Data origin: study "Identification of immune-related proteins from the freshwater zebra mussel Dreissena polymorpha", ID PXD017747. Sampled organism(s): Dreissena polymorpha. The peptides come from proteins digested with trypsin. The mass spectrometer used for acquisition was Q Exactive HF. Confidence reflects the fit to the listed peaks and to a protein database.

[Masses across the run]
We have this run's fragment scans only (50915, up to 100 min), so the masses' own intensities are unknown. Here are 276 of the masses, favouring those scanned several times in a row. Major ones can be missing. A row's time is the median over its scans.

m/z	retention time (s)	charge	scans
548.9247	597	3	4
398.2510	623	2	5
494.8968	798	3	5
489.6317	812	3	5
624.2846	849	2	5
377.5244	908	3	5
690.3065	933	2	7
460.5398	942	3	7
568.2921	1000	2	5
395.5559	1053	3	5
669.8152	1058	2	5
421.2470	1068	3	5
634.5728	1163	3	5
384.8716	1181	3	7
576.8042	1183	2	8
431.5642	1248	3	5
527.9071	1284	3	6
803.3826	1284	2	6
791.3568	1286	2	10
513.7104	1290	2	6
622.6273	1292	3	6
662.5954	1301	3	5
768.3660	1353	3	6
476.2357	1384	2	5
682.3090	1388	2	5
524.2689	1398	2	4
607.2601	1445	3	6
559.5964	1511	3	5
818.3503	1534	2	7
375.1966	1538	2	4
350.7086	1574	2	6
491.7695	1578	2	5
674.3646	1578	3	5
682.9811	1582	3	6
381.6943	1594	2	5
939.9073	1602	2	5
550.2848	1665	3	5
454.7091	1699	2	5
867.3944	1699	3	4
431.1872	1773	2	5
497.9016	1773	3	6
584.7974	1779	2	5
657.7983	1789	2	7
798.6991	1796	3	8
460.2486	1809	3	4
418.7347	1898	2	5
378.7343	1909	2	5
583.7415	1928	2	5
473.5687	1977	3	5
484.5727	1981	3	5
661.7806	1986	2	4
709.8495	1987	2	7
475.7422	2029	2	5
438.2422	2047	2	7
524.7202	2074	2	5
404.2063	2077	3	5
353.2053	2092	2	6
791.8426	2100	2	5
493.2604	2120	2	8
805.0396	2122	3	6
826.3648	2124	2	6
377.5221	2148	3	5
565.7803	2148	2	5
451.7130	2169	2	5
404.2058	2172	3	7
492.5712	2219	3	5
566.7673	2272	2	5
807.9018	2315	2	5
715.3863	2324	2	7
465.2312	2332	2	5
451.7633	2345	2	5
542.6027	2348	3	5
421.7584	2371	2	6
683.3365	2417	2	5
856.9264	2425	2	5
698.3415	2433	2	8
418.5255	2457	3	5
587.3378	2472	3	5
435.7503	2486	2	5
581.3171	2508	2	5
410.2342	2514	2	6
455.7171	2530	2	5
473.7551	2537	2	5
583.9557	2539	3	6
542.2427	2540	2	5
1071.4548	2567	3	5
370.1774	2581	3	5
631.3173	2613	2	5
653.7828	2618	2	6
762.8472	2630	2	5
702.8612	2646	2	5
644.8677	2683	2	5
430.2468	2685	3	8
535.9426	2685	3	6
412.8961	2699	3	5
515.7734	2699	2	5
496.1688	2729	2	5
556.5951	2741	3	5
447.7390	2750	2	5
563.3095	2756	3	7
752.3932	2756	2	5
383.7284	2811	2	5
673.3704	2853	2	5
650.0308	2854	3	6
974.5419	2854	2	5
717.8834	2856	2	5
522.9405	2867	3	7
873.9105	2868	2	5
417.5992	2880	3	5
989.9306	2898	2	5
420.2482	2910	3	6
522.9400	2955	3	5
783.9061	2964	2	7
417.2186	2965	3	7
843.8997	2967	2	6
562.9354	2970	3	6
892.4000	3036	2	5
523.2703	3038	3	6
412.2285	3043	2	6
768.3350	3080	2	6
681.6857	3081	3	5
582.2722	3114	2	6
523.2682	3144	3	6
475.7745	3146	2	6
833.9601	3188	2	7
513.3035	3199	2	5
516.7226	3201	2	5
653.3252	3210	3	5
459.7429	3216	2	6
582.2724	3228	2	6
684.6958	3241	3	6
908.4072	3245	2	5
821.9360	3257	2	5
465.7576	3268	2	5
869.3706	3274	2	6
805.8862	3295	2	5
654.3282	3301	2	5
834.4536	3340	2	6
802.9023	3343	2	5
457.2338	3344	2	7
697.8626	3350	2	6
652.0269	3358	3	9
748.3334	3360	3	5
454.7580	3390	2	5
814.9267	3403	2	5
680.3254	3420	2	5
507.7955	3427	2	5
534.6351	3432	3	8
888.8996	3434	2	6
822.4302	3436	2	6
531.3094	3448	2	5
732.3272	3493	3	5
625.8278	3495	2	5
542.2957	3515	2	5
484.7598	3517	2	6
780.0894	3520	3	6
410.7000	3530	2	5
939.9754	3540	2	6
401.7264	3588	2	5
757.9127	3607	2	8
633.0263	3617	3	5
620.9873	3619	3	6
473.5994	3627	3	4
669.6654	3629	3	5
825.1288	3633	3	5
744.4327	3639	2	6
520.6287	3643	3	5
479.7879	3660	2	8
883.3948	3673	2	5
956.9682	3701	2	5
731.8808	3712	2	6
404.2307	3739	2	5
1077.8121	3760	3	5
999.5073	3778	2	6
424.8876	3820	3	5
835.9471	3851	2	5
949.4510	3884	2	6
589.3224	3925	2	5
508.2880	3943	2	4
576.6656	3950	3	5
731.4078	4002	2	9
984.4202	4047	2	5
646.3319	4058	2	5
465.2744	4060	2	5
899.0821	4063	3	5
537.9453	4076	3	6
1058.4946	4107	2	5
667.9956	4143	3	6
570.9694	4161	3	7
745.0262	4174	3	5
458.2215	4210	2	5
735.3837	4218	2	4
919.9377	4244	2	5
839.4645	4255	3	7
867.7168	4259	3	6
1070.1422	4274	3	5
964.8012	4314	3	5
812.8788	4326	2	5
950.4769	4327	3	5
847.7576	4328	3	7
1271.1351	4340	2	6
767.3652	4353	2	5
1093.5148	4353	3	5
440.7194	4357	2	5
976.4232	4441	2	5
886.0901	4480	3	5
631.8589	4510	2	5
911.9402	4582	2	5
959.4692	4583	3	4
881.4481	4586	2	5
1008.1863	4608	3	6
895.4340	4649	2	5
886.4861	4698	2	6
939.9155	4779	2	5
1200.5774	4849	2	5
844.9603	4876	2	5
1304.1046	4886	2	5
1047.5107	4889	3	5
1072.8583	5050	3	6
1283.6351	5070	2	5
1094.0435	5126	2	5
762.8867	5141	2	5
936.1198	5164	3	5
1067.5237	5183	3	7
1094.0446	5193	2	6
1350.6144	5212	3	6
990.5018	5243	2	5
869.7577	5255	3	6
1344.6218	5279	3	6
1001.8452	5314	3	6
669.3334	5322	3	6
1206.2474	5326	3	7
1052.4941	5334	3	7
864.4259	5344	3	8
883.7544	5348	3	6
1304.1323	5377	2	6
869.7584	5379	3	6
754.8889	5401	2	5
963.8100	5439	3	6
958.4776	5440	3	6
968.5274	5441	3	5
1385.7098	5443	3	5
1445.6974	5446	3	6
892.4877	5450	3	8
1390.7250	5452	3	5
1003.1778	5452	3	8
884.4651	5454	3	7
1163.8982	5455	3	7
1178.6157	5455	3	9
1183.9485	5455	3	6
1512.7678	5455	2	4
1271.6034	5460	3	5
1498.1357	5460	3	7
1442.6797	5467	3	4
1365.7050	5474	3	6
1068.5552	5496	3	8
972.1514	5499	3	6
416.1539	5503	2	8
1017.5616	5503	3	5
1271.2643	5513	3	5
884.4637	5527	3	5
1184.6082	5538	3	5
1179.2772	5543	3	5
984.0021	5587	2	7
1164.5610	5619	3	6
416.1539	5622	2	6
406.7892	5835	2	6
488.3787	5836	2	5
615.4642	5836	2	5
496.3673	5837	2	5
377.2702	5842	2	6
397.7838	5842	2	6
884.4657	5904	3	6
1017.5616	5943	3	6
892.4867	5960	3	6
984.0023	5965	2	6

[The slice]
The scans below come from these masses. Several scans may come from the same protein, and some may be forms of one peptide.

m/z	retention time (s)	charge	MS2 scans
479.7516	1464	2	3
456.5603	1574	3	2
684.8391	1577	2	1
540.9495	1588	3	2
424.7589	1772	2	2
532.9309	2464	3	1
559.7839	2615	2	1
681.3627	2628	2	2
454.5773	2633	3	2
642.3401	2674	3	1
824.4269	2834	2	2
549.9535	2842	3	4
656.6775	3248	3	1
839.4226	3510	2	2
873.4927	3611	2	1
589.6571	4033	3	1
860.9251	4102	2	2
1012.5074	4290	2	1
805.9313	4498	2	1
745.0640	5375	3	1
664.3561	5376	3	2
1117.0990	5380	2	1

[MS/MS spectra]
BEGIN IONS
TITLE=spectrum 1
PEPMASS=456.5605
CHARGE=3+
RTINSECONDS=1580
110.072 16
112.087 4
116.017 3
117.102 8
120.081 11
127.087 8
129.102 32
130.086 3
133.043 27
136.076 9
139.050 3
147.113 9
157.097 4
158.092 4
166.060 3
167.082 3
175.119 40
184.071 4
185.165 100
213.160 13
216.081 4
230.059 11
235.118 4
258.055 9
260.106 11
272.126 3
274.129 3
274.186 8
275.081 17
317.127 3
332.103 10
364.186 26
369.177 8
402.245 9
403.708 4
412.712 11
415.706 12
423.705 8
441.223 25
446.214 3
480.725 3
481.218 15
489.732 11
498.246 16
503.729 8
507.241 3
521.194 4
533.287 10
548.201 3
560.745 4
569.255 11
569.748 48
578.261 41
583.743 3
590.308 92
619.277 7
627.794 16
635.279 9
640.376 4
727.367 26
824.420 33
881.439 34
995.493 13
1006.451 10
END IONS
Candidates:
#1 LVC[Carbamidomethyl]NGPHGMQVR 99%
Source protein: Complement component C3 (DPMN_128616, A0A9D4H4B5)
Peak annotations: a2+ at 185.165, y5+ at 590.308, y10-NH3++ at 569.748, y10++ at 578.261, y1+ at 175.119, y8+ at 881.439, y7+ at 824.420, imm C(cam) at 133.043, y6+ at 727.367, y6++ at 364.186, y8++ at 441.223, int(C[Carbamidomethyl]N) at 275.081, y11++ at 627.794, y9++ at 498.246, imm H at 110.072, y9+ at 995.493, b2+ at 213.160, int(VC[Carbamidomethyl]) at 260.106, y7++ at 412.712, y9-NH3++ at 489.732, y4+ at 533.287, int(C[Carbamidomethyl]NG) at 332.103, y3+ at 402.245, y2+ at 274.186, y11-NH3++ at 619.277, y1-NH3+ at 158.092, int(PH) at 235.118, imm R-NH3 at 112.087, int(GMQ) at 317.127

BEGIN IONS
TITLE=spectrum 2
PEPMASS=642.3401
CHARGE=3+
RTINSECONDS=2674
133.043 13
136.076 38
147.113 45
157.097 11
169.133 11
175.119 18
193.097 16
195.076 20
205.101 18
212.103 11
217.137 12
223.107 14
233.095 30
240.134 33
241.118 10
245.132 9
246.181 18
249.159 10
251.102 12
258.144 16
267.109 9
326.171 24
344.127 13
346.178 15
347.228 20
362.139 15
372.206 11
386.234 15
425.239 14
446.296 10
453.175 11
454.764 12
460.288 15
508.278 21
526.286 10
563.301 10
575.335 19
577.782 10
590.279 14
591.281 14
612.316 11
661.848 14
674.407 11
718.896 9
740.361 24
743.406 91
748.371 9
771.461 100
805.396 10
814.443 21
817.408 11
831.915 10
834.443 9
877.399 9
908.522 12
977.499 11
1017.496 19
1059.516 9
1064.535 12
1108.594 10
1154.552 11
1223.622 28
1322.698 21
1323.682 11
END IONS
Candidates:
#1 KETMIVDAEHPVEVTVK 99%
Source protein: Complement component C3 (DPMN_128616, A0A9D4H4B5)
Peak annotations: y7+ at 771.461, y1+ at 147.113, b2-H2O+ at 240.134, int(TM) at 233.095, y11+ at 1223.622, b13++ at 740.361, int(PVE) at 326.171, y12+ at 1322.698, y3+ at 347.228, y5+ at 575.335, b9+ at 1017.496, int(TM-CO) at 205.101, y2+ at 246.181, b2+ at 258.144, y7++ at 386.234, int(TMI) at 346.178, int(ETM) at 362.139, int(PVEV) at 425.239, y12++ at 661.848, int(ETM-H2O) at 344.127, y8++ at 454.764, y8+ at 908.522, int(MI-CO) at 217.137, y11++ at 612.316, b7+ at 817.408, y6+ at 674.407, b10+ at 1154.552, int(DAEH) at 453.175, int(PVEVT) at 526.286, b15-NH3++ at 831.915, b2-NH3+ at 241.118, y4+ at 446.296, b10++ at 577.782, y10+ at 1108.594, int(MI) at 245.132, y15++ at 834.443, int(EH) at 267.109

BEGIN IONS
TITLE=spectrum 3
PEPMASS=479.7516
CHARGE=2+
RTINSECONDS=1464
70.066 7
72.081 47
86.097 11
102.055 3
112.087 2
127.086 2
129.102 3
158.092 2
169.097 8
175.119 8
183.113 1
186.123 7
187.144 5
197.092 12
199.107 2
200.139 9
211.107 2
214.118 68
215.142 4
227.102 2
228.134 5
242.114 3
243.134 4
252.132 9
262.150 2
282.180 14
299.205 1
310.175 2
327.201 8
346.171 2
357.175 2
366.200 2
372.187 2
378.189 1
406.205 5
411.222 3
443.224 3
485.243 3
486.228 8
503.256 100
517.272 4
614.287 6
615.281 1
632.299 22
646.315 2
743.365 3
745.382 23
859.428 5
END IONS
Candidates:
#1 VNIEPGSSR 99%
Source protein: Complement component C3 (DPMN_128616, A0A9D4H4B5)
Peak annotations: y5+ at 503.256, b2+ at 214.118, imm V at 72.081, y7+ at 745.382, y6+ at 632.299, b2-NH3+ at 197.092, imm L/I at 86.097, y5++ at 252.132, int(NI-CO) at 200.139, y5-NH3+ at 486.228, y1+ at 175.119, b3+ at 327.201, imm P at 70.066, a2+ at 186.123, y6-H2O+ at 614.287, y8+ at 859.428, y4+ at 406.205, int(NI) at 228.134, int(IE) at 243.134, imm E at 102.055, y5-H2O+ at 485.243, int(PGS) at 242.114, int(NIE) at 357.175, y2+ at 262.150, imm R-NH3 at 112.087, b3-NH3+ at 310.175, int(EP-CO) at 199.107, y1-NH3+ at 158.092, int(EP) at 227.102, a3+ at 299.205

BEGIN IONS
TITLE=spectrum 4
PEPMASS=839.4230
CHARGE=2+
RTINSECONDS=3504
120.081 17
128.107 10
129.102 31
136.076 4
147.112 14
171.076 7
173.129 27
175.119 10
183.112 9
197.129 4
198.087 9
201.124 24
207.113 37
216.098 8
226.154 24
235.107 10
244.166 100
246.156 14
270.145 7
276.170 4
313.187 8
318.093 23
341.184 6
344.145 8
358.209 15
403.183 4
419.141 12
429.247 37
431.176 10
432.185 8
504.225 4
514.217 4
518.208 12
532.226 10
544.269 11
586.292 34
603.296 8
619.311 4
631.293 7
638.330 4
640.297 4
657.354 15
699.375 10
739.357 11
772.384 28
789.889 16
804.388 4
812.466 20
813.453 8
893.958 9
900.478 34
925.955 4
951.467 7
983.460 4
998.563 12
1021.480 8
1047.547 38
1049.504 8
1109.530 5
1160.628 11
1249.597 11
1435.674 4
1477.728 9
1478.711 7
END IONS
Candidates:
#1 VTSDDLFKDIDANPK 99%
Source protein: Complement component C3 (DPMN_128616, A0A9D4H4B5)
Peak annotations: y2+ at 244.166, y9+ at 1047.547, y4+ at 429.247, y8+ at 900.478, y1-H2O+ at 129.102, y7+ at 772.384, a2+ at 173.129, b2+ at 201.124, y2-H2O+ at 226.154, int(SDD) at 318.093, imm F at 120.081, y14++ at 789.889, y6+ at 657.354, y3+ at 358.209, y1+ at 147.112, int(TSDD) at 419.141, b5+ at 518.208, y13++ at 739.357, b11+ at 1249.597, y5+ at 544.269, y10+ at 1160.628, int(SDDL) at 431.176, b2-H2O+ at 183.112, y13+ at 1477.728, int(DDL) at 344.145, b9+ at 1021.480, a6+ at 603.296, b6+ at 631.293, b3-H2O+ at 270.145, y3-NH3+ at 341.184, y11++ at 638.330, b4+ at 403.183, int(FK) at 276.170

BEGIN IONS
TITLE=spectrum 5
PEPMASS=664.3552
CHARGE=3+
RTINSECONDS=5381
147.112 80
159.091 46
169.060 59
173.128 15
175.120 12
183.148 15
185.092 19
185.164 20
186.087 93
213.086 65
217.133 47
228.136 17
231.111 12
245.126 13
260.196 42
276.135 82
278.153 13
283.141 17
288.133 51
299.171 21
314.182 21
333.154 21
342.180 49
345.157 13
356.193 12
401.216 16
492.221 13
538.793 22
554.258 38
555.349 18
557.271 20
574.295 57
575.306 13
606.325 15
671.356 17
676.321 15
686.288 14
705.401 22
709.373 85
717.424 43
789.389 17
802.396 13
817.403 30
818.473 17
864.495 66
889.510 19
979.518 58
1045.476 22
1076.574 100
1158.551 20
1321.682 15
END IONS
Candidates:
#1 GQFQLPPFPDFGTWIIK 99%
Source protein: Complement component C3 (DPMN_128616, A0A9D4H4B5)
Peak annotations: y9+ at 1076.574, b2+ at 186.087, y12++ at 709.373, int(QF) at 276.135, y1+ at 147.112, y7+ at 864.495, int(PD) at 213.086, b2-NH3+ at 169.060, y8+ at 979.518, b5+ at 574.295, int(TW) at 288.133, int(PPF) at 342.180, int(PF-CO) at 217.133, imm W at 159.091, y6+ at 717.424, y2+ at 260.196, int(PPFPD) at 554.258, y9++ at 538.793, b3+ at 333.154, b5-NH3+ at 557.271, int(PD-CO) at 185.092, b6+ at 671.356, int(TWI) at 401.216, int(PF) at 245.126, int(GTW) at 345.157, int(FGTW) at 492.221

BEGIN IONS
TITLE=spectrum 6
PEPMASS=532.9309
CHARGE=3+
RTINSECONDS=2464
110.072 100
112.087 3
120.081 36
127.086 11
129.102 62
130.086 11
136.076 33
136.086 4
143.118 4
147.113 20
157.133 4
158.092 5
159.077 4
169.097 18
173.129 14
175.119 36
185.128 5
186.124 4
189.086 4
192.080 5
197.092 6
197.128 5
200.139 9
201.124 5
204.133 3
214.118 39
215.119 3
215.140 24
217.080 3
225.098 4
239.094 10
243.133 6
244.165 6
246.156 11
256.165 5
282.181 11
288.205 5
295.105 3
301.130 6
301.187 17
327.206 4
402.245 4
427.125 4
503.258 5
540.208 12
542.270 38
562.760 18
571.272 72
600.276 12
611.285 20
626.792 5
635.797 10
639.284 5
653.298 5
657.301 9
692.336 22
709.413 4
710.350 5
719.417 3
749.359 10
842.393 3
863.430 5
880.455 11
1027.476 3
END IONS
Compared with scan 3, this peptide measures about 638.28 Da heavier. Shared peaks include that scan's b2+, b3+ and y1+. Moved by the same mass, divided by the ion's charge: that scan's y5++ to 571.272 (y10++ here).
Candidates:
#1 VNIEPGSSRN[Deamidated]GFYR 98%
Source protein: Complement component C3 (DPMN_128616, A0A9D4H4B5)
Peak annotations: y10++ at 571.272, b2+ at 214.118, y4+ at 542.270, imm F at 120.081, y1+ at 175.119, imm Y at 136.076, y12++ at 692.336, y10-NH3++ at 562.760, int(PGSSRN[Deamidated]) at 600.276, y13++ at 749.359, y11++ at 635.797, y5+ at 657.301, b2-NH3+ at 197.092, y3++ at 243.133, y1-NH3+ at 158.092, y11-H2O++ at 626.792, a2+ at 186.124, b3+ at 327.206, y9-NH3+ at 1027.476, imm R-NH3 at 112.087, b2+ isotope at 215.119

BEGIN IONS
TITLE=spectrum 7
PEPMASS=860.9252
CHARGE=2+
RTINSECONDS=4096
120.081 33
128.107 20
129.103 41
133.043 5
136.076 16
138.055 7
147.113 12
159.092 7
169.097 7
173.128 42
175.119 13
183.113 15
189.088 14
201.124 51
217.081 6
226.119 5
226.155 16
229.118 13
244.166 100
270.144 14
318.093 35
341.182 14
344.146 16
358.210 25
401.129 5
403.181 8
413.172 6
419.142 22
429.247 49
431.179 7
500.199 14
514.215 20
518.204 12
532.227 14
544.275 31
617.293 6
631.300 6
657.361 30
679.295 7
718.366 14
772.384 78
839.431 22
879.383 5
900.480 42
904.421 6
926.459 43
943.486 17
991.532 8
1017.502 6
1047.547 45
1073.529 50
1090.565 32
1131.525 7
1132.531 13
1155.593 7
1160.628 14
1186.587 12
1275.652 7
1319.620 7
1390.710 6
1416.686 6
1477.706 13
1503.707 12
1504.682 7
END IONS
Against scan 4, this peptide measures about 43.00 Da heavier. The peaks in common include that scan's b6+, y1+, y2+, y3+, y4+, y5+, y6+ and y7+. Moved by the same mass: that scan's y8+ to 943.486, y9+ to 1090.565.
Candidates:
#1 VTSDDLFK[Carbamyl]DIDANPK 90%
Source protein: Complement component C3 (DPMN_128616, A0A9D4H4B5)
Peak annotations: y2+ at 244.166, y7+ at 772.384, b2+ at 201.124, y9-NH3+ at 1073.529, y4+ at 429.247, y8-NH3+ at 926.459, a2+ at 173.128, y1-H2O+ at 129.103, int(SDD) at 318.093, imm F at 120.081, y9+ at 1090.565, y5+ at 544.275, y6+ at 657.361, y3+ at 358.210, int(TSDD) at 419.142, y8+ at 943.486, y2-H2O+ at 226.155, int(DDL) at 344.146, b2-H2O+ at 183.113, y3-NH3+ at 341.182, b5-H2O+ at 500.199, int(TS) at 189.088, b3-H2O+ at 270.144, b13+ at 1477.706, int(DL) at 229.118, b5+ at 518.204, y13-NH3+ at 1503.707, y1+ at 147.113, b4+ at 403.181, int(SDDL) at 431.179, y12-NH3+ at 1416.686, b6+ at 631.300

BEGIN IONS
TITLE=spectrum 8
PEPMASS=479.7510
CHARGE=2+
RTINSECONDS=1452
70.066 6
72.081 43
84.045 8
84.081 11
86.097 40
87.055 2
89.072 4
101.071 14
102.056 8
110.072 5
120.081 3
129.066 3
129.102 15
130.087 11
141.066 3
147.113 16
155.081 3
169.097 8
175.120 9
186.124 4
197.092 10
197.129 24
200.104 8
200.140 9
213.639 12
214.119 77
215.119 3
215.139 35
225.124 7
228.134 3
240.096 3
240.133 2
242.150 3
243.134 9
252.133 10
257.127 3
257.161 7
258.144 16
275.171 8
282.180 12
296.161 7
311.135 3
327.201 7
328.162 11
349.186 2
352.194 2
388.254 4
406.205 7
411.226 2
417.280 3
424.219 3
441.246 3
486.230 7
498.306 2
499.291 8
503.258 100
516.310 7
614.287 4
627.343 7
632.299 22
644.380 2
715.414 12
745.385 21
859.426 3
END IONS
The same precursor as scan 3 and at about the same time. Recurring here: that scan's b3+, y1+, y4+, y5+, y5++, y6+, y7+ and y8+.
Candidates:
#1 VNIEPGSSR 99%
Source protein: Complement component C3 (DPMN_128616, A0A9D4H4B5)
Peak annotations: y5+ at 503.258, b2+ at 214.119, imm V at 72.081, imm L/I at 86.097, int(IE-CO) at 215.139, y6+ at 632.299, y7+ at 745.385, b2-NH3+ at 197.092, y5++ at 252.133, y1+ at 175.120, int(NI-CO) at 200.140, int(IE) at 243.134, imm E-H2O at 84.045, imm E at 102.056, int(IE-H2O) at 225.124, y5-NH3+ at 486.230, b3+ at 327.201, y4+ at 406.205, imm P at 70.066, a2+ at 186.124, y6-H2O+ at 614.287, y8+ at 859.426, int(NI) at 228.134, int(PG) at 155.081, y3+ at 349.186, imm N at 87.055

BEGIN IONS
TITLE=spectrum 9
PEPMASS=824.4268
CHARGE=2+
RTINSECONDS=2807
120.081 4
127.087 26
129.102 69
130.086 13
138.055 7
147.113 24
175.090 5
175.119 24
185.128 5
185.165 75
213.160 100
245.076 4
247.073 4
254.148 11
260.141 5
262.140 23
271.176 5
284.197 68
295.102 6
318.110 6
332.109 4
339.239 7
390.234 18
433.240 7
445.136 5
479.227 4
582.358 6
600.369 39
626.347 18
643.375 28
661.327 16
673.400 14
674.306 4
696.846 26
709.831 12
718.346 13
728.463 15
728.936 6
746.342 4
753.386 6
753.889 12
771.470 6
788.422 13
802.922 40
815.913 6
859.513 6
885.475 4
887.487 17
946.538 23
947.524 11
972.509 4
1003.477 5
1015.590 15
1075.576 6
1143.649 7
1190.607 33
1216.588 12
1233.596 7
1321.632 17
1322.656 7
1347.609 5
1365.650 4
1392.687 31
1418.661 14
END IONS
Candidates: no reliable match

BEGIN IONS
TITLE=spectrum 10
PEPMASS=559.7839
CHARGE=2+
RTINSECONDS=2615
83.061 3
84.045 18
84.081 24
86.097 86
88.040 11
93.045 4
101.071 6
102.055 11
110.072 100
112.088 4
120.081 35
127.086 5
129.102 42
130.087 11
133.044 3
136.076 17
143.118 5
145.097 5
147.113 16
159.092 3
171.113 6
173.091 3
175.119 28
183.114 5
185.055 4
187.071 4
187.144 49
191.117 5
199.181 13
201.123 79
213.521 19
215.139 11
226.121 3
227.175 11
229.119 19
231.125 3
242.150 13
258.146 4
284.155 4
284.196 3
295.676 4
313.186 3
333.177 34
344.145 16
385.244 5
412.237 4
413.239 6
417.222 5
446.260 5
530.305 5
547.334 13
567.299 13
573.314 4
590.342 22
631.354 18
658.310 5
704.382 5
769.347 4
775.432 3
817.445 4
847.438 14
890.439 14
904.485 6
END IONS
Candidates:
#1 DIDANPK[Carbamyl]FR 90%
Source protein: Complement component C3 (DPMN_128616, A0A9D4H4B5)
Peak annotations: imm L/I at 86.097, a2+ at 201.123, imm F at 120.081, y1+ at 175.119, y4+ at 590.342, b2+ at 229.119, b3+ at 344.145, y7+ at 890.439, a1+ at 88.040, y5+ at 704.382, imm R-NH3 at 112.088, y4-NH3+ at 573.314, y4++ at 295.676, y6+ at 775.432

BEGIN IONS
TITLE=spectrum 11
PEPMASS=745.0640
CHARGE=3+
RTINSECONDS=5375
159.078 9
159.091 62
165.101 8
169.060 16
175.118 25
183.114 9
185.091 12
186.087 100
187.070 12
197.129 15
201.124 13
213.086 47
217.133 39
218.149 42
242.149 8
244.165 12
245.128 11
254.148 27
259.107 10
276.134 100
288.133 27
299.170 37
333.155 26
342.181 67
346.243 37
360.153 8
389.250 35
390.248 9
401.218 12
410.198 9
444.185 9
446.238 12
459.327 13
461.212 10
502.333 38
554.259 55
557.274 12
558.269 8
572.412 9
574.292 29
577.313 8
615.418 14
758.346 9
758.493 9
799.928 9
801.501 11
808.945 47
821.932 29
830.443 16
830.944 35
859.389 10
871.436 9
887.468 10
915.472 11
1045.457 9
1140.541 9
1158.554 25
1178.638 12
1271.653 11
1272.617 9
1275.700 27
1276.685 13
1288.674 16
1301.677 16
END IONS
Against scan 5, this peptide measures about 242.13 Da heavier. The peaks in common include scan 5's b2+, b3+ and b5+. Moved by the same mass, divided by the ion's charge: that scan's y2+ to 502.333 (y4+ here), y12++ to 830.443 (y14++ here).
Candidates:
#1 GQFQLPPFPDFGTWIIK[Carbamyl]AK 85%
Source protein: Complement component C3 (DPMN_128616, A0A9D4H4B5)
Peak annotations: b2+ at 186.087, int(PPF) at 342.181, imm W at 159.091, int(PPFPD) at 554.259, y2+ at 218.149, y4+ at 502.333, y3+ at 389.250, b5+ at 574.292, y14-NH3++ at 821.932, b3+ at 333.155, y11-NH3+ at 1301.677, y14++ at 830.443, b2-NH3+ at 169.060, y5+ at 615.418, y2-NH3+ at 201.124, int(TWI) at 401.218, b5-NH3+ at 557.274, y6+ at 801.501, b8+ at 915.472, b4+ at 461.212, b4-NH3+ at 444.185, int(FPD) at 360.153

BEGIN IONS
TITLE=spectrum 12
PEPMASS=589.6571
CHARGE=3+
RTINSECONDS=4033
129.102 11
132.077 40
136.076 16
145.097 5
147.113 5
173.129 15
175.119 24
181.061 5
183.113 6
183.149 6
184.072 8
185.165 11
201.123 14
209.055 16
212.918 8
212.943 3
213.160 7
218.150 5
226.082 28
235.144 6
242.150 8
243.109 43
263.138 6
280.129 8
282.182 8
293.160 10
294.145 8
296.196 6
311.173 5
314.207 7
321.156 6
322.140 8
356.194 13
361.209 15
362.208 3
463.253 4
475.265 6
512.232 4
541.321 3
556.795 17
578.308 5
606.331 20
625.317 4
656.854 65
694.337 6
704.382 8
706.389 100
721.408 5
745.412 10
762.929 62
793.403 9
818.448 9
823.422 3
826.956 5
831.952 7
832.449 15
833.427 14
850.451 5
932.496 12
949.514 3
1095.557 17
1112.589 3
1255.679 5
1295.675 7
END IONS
Candidates:
#1 NQIVTVYVEYLNRR 99%
Source protein: Complement component C3 (DPMN_128616, A0A9D4H4B5)
Peak annotations: y11++ at 706.389, y10++ at 656.854, y12++ at 762.929, b2+ at 243.109, b2-NH3+ at 226.082, y1+ at 175.119, y9++ at 606.331, y8++ at 556.795, y8-NH3+ at 1095.557, imm Y at 136.076, int(VT-CO) at 173.129, y6-H2O+ at 832.449, y5++ at 361.209, y6-NH3+ at 833.427, int(VT) at 201.123, b3+ at 356.194, y7-NH3+ at 932.496, int(IV-CO) at 185.165, b7+ at 818.448, y5-NH3+ at 704.382, int(QI) at 242.150, int(IV) at 213.160, y10-NH3+ at 1295.675, int(IVT) at 314.207, int(VY-CO) at 235.144, int(VY) at 263.138, int(IVT-H2O) at 296.196, int(VT-H2O) at 183.113, y7++ at 475.265, y13++ at 826.956, y6+ at 850.451, y5+ at 721.408, int(VTVY) at 463.253, int(VYV) at 362.208, y4-NH3+ at 541.321, y8+ at 1112.589, y7+ at 949.514

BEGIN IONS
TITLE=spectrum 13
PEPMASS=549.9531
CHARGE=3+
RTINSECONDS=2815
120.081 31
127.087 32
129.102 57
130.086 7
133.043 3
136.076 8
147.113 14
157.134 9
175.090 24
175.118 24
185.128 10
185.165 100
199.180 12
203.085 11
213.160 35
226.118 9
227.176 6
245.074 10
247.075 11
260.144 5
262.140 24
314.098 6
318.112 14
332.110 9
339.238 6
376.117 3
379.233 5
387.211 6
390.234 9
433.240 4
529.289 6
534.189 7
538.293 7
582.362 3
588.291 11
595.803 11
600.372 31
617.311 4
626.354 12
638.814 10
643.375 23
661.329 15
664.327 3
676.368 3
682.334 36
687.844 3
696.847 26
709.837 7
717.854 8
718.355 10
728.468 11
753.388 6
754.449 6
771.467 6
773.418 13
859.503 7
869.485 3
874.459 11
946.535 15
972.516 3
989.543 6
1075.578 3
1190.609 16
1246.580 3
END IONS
Candidates: unidentified

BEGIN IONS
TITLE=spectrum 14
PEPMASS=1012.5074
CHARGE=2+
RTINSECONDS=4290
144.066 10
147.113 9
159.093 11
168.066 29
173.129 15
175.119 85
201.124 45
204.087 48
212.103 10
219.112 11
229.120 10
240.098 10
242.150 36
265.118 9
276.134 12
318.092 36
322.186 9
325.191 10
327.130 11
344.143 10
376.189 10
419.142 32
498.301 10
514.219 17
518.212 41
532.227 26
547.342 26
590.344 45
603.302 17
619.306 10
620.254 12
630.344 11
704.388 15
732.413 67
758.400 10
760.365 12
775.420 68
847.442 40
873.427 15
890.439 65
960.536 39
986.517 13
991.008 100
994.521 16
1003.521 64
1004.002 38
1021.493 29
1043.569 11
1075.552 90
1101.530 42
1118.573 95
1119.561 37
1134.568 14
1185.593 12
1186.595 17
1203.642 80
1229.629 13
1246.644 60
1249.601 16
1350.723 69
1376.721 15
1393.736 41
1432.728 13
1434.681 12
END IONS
Against scan 7, this peptide measures about 303.16 Da heavier. The peaks in common include scan 7's b2+ and b5+. Shifted by that mass: scan 7's y8+ to 1246.644 (y10+ here), y9+ to 1393.736 (y11+ here).
Candidates:
#1 VTSDDLFKDIDANPK[Carbamyl]FR 90%
Source protein: Complement component C3 (DPMN_128616, A0A9D4H4B5)
Peak annotations: y9+ at 1118.573, y1+ at 175.119, y6+ at 775.420, y7+ at 890.439, y8+ at 1003.521, y10+ at 1246.644, y4+ at 590.344, b2+ at 201.124, y9-NH3+ at 1101.530, b5+ at 518.212, y11+ at 1393.736, parent-NH3++ at 1004.002, int(SDD) at 318.092, int(TSDD) at 419.142, b9+ at 1021.493, b11+ at 1249.601, y7-NH3+ at 873.427, y11-NH3+ at 1376.721, a2+ at 173.129, y5+ at 704.388, b10+ at 1134.568, y10-NH3+ at 1229.629, y8-NH3+ at 986.517, b7-H2O+ at 760.365, b13+ at 1434.681, y6-NH3+ at 758.400, int(NP) at 212.103, int(DL) at 229.120, int(DLF) at 376.189, int(DDL) at 344.143, y2+ at 322.186

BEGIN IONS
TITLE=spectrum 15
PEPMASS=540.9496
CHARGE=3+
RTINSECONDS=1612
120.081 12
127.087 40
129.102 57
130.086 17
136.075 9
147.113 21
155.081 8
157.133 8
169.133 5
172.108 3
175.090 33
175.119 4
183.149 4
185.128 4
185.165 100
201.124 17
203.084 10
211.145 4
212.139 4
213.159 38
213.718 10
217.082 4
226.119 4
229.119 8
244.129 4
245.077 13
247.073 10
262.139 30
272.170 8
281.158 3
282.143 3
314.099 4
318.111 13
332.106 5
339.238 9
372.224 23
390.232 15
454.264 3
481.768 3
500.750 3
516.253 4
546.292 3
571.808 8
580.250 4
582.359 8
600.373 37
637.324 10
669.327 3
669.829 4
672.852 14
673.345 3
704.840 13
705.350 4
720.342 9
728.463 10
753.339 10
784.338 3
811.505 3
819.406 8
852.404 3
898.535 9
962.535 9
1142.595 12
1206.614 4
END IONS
Candidates:
#1 VLAMDESM[Oxidation]KPIKDK 99%
Source protein: Complement component C3 (DPMN_128616, A0A9D4H4B5)
Peak annotations: a2+ at 185.165, y1-H2O+ at 129.102, b2+ at 213.159, y5+ at 600.373, int(AM-CO) at 175.090, y2+ at 262.139, y3-H2O+ at 372.224, y1+ at 147.113, y1-NH3+ at 130.086, y3+ at 390.232, int(DE) at 245.077, int(AMD) at 318.111, y12++ at 704.840, int(AM) at 203.084, int(MD) at 247.073, y6+ at 728.463, y11-CH4SO++ at 637.324, y8-CH4SO+ at 898.535, y8+ at 962.535, int(KPI) at 339.238, int(LA-CO) at 157.133, y5-H2O+ at 582.359, int(DES) at 332.106, int(LA) at 185.128, int(ES) at 217.082, y10+ at 1206.614, y11++ isotope at 669.829, int(DES-H2O) at 314.099, y2-H2O+ at 244.129, int(PI) at 211.145, int(PI-CO) at 183.149, y8++ at 481.768, y7-CH4SO+ at 811.505, y11++ at 669.327, y9++ at 546.292, int(PIKD) at 454.264

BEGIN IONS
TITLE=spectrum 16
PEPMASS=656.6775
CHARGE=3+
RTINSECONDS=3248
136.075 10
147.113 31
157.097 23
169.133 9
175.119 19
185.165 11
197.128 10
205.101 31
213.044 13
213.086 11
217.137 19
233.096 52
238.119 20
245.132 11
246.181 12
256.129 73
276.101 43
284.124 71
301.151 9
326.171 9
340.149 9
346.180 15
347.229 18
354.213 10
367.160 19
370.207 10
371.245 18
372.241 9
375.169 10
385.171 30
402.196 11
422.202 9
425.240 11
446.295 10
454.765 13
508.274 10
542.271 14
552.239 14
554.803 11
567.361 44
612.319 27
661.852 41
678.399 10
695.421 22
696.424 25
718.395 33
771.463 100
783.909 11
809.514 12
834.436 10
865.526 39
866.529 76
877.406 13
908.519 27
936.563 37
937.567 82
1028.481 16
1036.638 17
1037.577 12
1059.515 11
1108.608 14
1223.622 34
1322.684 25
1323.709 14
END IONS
Against scan 2, the neutral mass is about 43.01 Da heavier. The peaks in common include scan 2's y8+, y8++, y10+, y11+, y11++, y12+, y12++ and y15++. Moved by the same mass: that scan's b2+ to 301.151.
Candidates:
#1 K[Carbamyl]ETMIVDAEHPVEVTVK 85%
Source protein: Complement component C3 (DPMN_128616, A0A9D4H4B5)
Peak annotations: y7+ at 771.463, b2-NH3+ at 284.124, y12++ at 661.852, y11+ at 1223.622, y13++ at 718.395, y1+ at 147.113, b3-NH3+ at 385.171, y8+ at 908.519, y11++ at 612.319, y12+ at 1322.684, y3+ at 347.229, int(TMI) at 346.180, y10+ at 1108.608, y8++ at 454.765, y2+ at 246.181, y9+ at 1037.577, int(PVEV) at 425.240, y10++ at 554.803, y14++ at 783.909, b3+ at 402.196, y15++ at 834.436, y4+ at 446.295, b2+ at 301.151, int(PVE) at 326.171, b7-NH3++ at 422.202

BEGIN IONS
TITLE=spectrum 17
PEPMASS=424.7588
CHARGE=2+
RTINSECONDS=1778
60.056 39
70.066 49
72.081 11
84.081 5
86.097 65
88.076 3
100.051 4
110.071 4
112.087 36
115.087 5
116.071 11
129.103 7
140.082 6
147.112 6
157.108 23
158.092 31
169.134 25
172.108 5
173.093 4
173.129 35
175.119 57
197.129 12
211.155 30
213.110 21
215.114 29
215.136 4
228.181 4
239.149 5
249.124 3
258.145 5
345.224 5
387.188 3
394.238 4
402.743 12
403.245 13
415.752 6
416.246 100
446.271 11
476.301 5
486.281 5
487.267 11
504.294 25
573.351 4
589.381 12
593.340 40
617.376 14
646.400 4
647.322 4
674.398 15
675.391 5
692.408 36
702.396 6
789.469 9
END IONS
Candidates:
#1 RVFTIGR 99%
Source protein: Complement component C3 (DPMN_128616, A0A9D4H4B5)
Peak annotations: parent-NH3++ at 416.246, imm L/I at 86.097, y1+ at 175.119, y5+ at 593.340, imm R-NH3 at 112.087, y6+ at 692.408, y1-NH3+ at 158.092, y2-NH3+ at 215.114, b4+ at 504.294, y1-H2O+ at 157.108, b6+ at 674.398, b5+ at 617.376, b3+ at 403.245, a5+ at 589.381, y4+ at 446.271, b4-NH3+ at 487.267, imm V at 72.081, parent-H2O++ at 415.752, y3+ at 345.224, b2-NH3+ at 239.149, a4+ at 476.301, b4-H2O+ at 486.281, a6+ at 646.400, a2+ at 228.181, int(FT) at 249.124

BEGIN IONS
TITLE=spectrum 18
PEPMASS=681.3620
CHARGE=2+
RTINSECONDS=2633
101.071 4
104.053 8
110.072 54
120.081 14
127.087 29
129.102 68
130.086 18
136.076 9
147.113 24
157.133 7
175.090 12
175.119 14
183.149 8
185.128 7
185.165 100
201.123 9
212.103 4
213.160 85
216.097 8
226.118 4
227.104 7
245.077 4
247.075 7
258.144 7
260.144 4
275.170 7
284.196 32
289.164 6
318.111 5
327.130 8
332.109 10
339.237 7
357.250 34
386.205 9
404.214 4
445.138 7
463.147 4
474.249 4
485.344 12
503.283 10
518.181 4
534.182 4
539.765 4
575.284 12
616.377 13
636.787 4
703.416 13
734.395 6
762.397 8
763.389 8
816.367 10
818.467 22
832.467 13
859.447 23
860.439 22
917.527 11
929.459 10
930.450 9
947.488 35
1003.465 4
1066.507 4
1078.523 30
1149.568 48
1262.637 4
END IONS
Compared with scan 15, the neutral mass is about 259.12 Da lighter. The peaks in common include scan 15's b2+ and y1+. Moved by the same mass, divided by the ion's charge: that scan's y8+ to 703.416 (y6+ here), y10+ to 947.488 (y8+ here), y11++ to 539.765 (y9++ here), y12++ to 575.284 (y10++ here).
Candidates:
#1 VLAMDESMKPIK 99%
Source protein: Complement component C3 (DPMN_128616, A0A9D4H4B5)
Peak annotations: a2+ at 185.165, b2+ at 213.160, y1-H2O+ at 129.102, y10+ at 1149.568, y8+ at 947.488, y3+ at 357.250, b3+ at 284.196, y9+ at 1078.523, y1+ at 147.113, y1-NH3+ at 130.086, y6+ at 703.416, y7+ at 832.467, y5+ at 616.377, y10++ at 575.284, y4+ at 485.344, int(DES) at 332.109, y8-NH3+ at 930.450, imm M at 104.053, int(MD) at 247.075, int(LA) at 185.128, y3-H2O+ at 339.237, int(LA-CO) at 157.133, int(AMD) at 318.111, y9++ at 539.765, int(DE) at 245.077, int(MK) at 260.144, y11+ at 1262.637, int(MDES) at 463.147, y8++ at 474.249

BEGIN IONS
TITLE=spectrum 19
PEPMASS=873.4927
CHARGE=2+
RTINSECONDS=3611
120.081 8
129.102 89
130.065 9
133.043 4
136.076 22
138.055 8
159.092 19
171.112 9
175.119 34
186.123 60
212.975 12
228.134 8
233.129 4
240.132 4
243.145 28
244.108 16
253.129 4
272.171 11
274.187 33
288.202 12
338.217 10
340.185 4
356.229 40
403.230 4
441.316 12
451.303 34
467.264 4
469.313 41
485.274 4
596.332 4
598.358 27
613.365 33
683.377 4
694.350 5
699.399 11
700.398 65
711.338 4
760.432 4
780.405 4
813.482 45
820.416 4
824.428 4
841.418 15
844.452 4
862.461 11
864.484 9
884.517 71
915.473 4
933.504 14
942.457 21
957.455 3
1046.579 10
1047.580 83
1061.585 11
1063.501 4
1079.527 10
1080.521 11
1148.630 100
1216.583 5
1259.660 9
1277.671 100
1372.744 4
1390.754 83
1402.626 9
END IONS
Candidates:
#1 LGGKLETYAISPIEVR 99%
Source protein: Complement component C3 (DPMN_128616, A0A9D4H4B5)
Peak annotations: y10+ at 1148.630, y11+ at 1277.671, y9+ at 1047.580, y12+ at 1390.754, y8+ at 884.517, y6+ at 700.398, int(GK) at 186.123, y7+ at 813.482, b5+ at 469.313, b4+ at 356.229, b5-H2O+ at 451.303, y1+ at 175.119, y2+ at 274.187, y5+ at 613.365, int(GGK) at 243.145, b6+ at 598.358, imm Y at 136.076, b9+ at 933.504, a5+ at 441.316, b8+ at 862.461, b7+ at 699.399, b4-H2O+ at 338.217, b10+ at 1046.579, y11-H2O+ at 1259.660, parent-H2O++ at 864.484, b2+ at 171.112, b3+ at 228.134, y3+ at 403.230, y6-NH3+ at 683.377, y12-H2O+ at 1372.744, b8-H2O+ at 844.452, int(PIE) at 340.185

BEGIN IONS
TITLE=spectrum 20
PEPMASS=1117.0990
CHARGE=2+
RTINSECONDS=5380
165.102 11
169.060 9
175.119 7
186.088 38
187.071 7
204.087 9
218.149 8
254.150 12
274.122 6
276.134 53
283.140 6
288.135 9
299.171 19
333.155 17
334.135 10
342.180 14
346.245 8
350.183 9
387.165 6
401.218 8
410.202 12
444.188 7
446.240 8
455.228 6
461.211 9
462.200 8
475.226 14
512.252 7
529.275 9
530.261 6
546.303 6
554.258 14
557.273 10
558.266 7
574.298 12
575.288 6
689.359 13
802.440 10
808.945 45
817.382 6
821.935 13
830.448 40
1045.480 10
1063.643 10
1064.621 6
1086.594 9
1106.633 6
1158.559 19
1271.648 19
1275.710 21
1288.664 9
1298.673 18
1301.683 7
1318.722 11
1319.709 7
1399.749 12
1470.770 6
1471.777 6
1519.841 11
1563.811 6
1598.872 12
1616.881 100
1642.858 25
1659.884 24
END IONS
Same neutral mass and time as scan 11, whose b2+, b3+, b4+, b5+, y2+ and y14++ are here too. So this is probably the same peptide, although on its own this scan gives no match.
Candidates: not identified

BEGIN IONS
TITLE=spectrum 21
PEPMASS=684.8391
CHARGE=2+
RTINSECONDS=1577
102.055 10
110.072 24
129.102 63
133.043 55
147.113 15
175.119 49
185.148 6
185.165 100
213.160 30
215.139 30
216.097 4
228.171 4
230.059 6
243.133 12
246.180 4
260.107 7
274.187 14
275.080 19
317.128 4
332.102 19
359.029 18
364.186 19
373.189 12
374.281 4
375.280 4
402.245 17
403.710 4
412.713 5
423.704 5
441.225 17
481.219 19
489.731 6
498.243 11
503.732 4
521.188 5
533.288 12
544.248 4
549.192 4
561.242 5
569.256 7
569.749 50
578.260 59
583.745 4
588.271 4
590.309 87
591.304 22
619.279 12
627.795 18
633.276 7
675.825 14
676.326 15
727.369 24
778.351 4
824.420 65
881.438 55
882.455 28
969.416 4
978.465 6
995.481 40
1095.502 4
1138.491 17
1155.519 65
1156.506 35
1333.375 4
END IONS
Candidates:
#1 LVC[Carbamidomethyl]NGPHGMQVR isolated at M+1 99%
Source protein: Complement component C3 (DPMN_128616, A0A9D4H4B5)
Peak annotations: a2+ at 185.165, y5+ at 590.309, y10+ at 1155.519, y7+ at 824.420, y10++ at 578.260, imm C(cam) at 133.043, y8+ at 881.438, y10-NH3++ at 569.749, y1+ at 175.119, y9+ at 995.481, b2+ at 213.160, y6+ at 727.369, imm H at 110.072, int(C[Carbamidomethyl]NG) at 332.102, y6++ at 364.186, int(C[Carbamidomethyl]N) at 275.080, y11++ at 627.795, y8++ at 441.225, y10-NH3+ at 1138.491, y3+ at 402.245, parent-NH3++ isotope at 676.326, y2+ at 274.187, parent-NH3++ at 675.825, y4+ at 533.288, b3+ at 373.189, y11-NH3++ at 619.279, y9++ at 498.243, int(VC[Carbamidomethyl]) at 260.107, y9-NH3+ at 978.465, y9-NH3++ at 489.731, y7++ at 412.713, int(GMQ) at 317.128, b11-H2O++ at 588.271

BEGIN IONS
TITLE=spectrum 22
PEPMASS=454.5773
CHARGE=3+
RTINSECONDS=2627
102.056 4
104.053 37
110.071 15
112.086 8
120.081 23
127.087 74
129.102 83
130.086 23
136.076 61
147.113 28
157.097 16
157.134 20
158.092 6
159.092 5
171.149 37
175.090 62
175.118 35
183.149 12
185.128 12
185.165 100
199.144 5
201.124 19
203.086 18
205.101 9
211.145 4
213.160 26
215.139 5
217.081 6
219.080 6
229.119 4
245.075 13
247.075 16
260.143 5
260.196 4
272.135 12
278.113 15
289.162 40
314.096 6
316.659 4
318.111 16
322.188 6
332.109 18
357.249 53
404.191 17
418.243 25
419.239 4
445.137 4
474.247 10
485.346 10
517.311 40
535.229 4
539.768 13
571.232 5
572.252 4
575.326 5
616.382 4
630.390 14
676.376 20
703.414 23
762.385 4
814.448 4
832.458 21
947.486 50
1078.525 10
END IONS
Same neutral mass as scan 18, in a different charge state and at about the same time. The peaks in common include scan 18's y4+, y5+, y6+, y7+, y8+, y8++, y9+ and y9++.
Candidates:
#1 VLAMDESMKPIK 99%
Source protein: Complement component C3 (DPMN_128616, A0A9D4H4B5)
Peak annotations: a2+ at 185.165, y1-H2O+ at 129.102, y3+ at 357.249, y8+ at 947.486, imm M at 104.053, y1+ at 147.113, b2+ at 213.160, y6+ at 703.414, y1-NH3+ at 130.086, y7+ at 832.458, int(DES) at 332.109, int(AMD) at 318.111, y9++ at 539.768, y8++ at 474.247, y4+ at 485.346, y9+ at 1078.525, int(DES-H2O) at 314.096, y5+ at 616.382, y7-H2O+ at 814.448, y2+ at 260.196, imm E at 102.056

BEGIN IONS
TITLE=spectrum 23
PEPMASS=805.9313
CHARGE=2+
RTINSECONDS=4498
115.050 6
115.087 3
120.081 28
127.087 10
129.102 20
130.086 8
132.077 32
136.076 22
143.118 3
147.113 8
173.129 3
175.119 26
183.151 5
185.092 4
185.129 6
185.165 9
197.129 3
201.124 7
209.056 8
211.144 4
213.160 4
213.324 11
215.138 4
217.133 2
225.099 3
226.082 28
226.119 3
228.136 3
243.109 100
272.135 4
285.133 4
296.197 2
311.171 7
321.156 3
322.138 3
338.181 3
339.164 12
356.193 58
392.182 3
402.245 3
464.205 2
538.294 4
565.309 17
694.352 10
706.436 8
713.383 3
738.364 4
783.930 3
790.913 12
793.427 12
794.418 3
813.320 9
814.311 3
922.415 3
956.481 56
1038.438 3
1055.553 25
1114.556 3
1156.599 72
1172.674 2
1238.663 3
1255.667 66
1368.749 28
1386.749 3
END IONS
Against scan 12, this peptide measures about 156.10 Da lighter. Recurring here: scan 12's b2+, b3+ and y1+. Moved by the same mass: that scan's y5+ to 565.309 (y4+ here), y6+ to 694.352 (y5+ here), y7+ to 793.427 (y6+ here), y8+ to 956.481 (y7+ here).
Candidates:
#1 NQIVTVYVEYLNR 99%
Source protein: Complement component C3 (DPMN_128616, A0A9D4H4B5)
Peak annotations: b2+ at 243.109, y9+ at 1156.599, y10+ at 1255.667, b3+ at 356.193, y7+ at 956.481, y11+ at 1368.749, b2-NH3+ at 226.082, y1+ at 175.119, y8+ at 1055.553, imm Y at 136.076, y4+ at 565.309, b3-NH3+ at 339.164, y6+ at 793.427, y5+ at 694.352, int(IV-CO) at 185.165, int(VT) at 201.124, y2-NH3+ at 272.135, b5-H2O+ at 538.294, int(IV) at 213.160, b2-H2O+ at 225.099, int(YVE) at 392.182, b3-H2O+ at 338.181, int(VT-CO) at 173.129, y3+ at 402.245, int(LN) at 228.136

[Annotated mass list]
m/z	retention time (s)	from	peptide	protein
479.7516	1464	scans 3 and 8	VNIEPGSSR	Complement component C3 (A0A9D4H4B5)
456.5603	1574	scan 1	LVC[Carbamidomethyl]NGPHGMQVR	Complement component C3 (A0A9D4H4B5)
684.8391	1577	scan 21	LVC[Carbamidomethyl]NGPHGMQVR isolated at M+1	Complement component C3 (A0A9D4H4B5)
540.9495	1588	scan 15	VLAMDESM[Oxidation]KPIKDK	Complement component C3 (A0A9D4H4B5)
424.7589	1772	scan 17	RVFTIGR	Complement component C3 (A0A9D4H4B5)
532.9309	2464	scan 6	VNIEPGSSRN[Deamidated]GFYR	Complement component C3 (A0A9D4H4B5)
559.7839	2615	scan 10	DIDANPK[Carbamyl]FR	Complement component C3 (A0A9D4H4B5)
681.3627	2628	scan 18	VLAMDESMKPIK	Complement component C3 (A0A9D4H4B5)
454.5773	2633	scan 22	VLAMDESMKPIK	Complement component C3 (A0A9D4H4B5)
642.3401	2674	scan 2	KETMIVDAEHPVEVTVK	Complement component C3 (A0A9D4H4B5)
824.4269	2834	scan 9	unlabelled	-
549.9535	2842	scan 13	unlabelled	-
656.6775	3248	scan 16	K[Carbamyl]ETMIVDAEHPVEVTVK	Complement component C3 (A0A9D4H4B5)
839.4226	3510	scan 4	VTSDDLFKDIDANPK	Complement component C3 (A0A9D4H4B5)
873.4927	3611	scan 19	LGGKLETYAISPIEVR	Complement component C3 (A0A9D4H4B5)
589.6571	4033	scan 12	NQIVTVYVEYLNRR	Complement component C3 (A0A9D4H4B5)
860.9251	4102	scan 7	VTSDDLFK[Carbamyl]DIDANPK	Complement component C3 (A0A9D4H4B5)
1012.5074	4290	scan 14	VTSDDLFKDIDANPK[Carbamyl]FR	Complement component C3 (A0A9D4H4B5)
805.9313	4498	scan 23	NQIVTVYVEYLNR	Complement component C3 (A0A9D4H4B5)
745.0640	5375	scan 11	GQFQLPPFPDFGTWIIK[Carbamyl]AK	Complement component C3 (A0A9D4H4B5)
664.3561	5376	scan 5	GQFQLPPFPDFGTWIIK	Complement component C3 (A0A9D4H4B5)
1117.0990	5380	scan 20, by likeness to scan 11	GQFQLPPFPDFGTWIIK[Carbamyl]AK	Complement component C3 (A0A9D4H4B5)

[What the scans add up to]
- Scans 1, 2, 3, 4, 5, 6, 7, 8, 10, 11, 12, 14, 15, 16, 17, 18, 19, 21, 22 and 23: 15 peptides of Complement component C3 (DPMN_128616, A0A9D4H4B5). These scans cover residues 47-60, 64-97, 105-116, 146-159, 176-224 and 284-290 of its 1083 residues.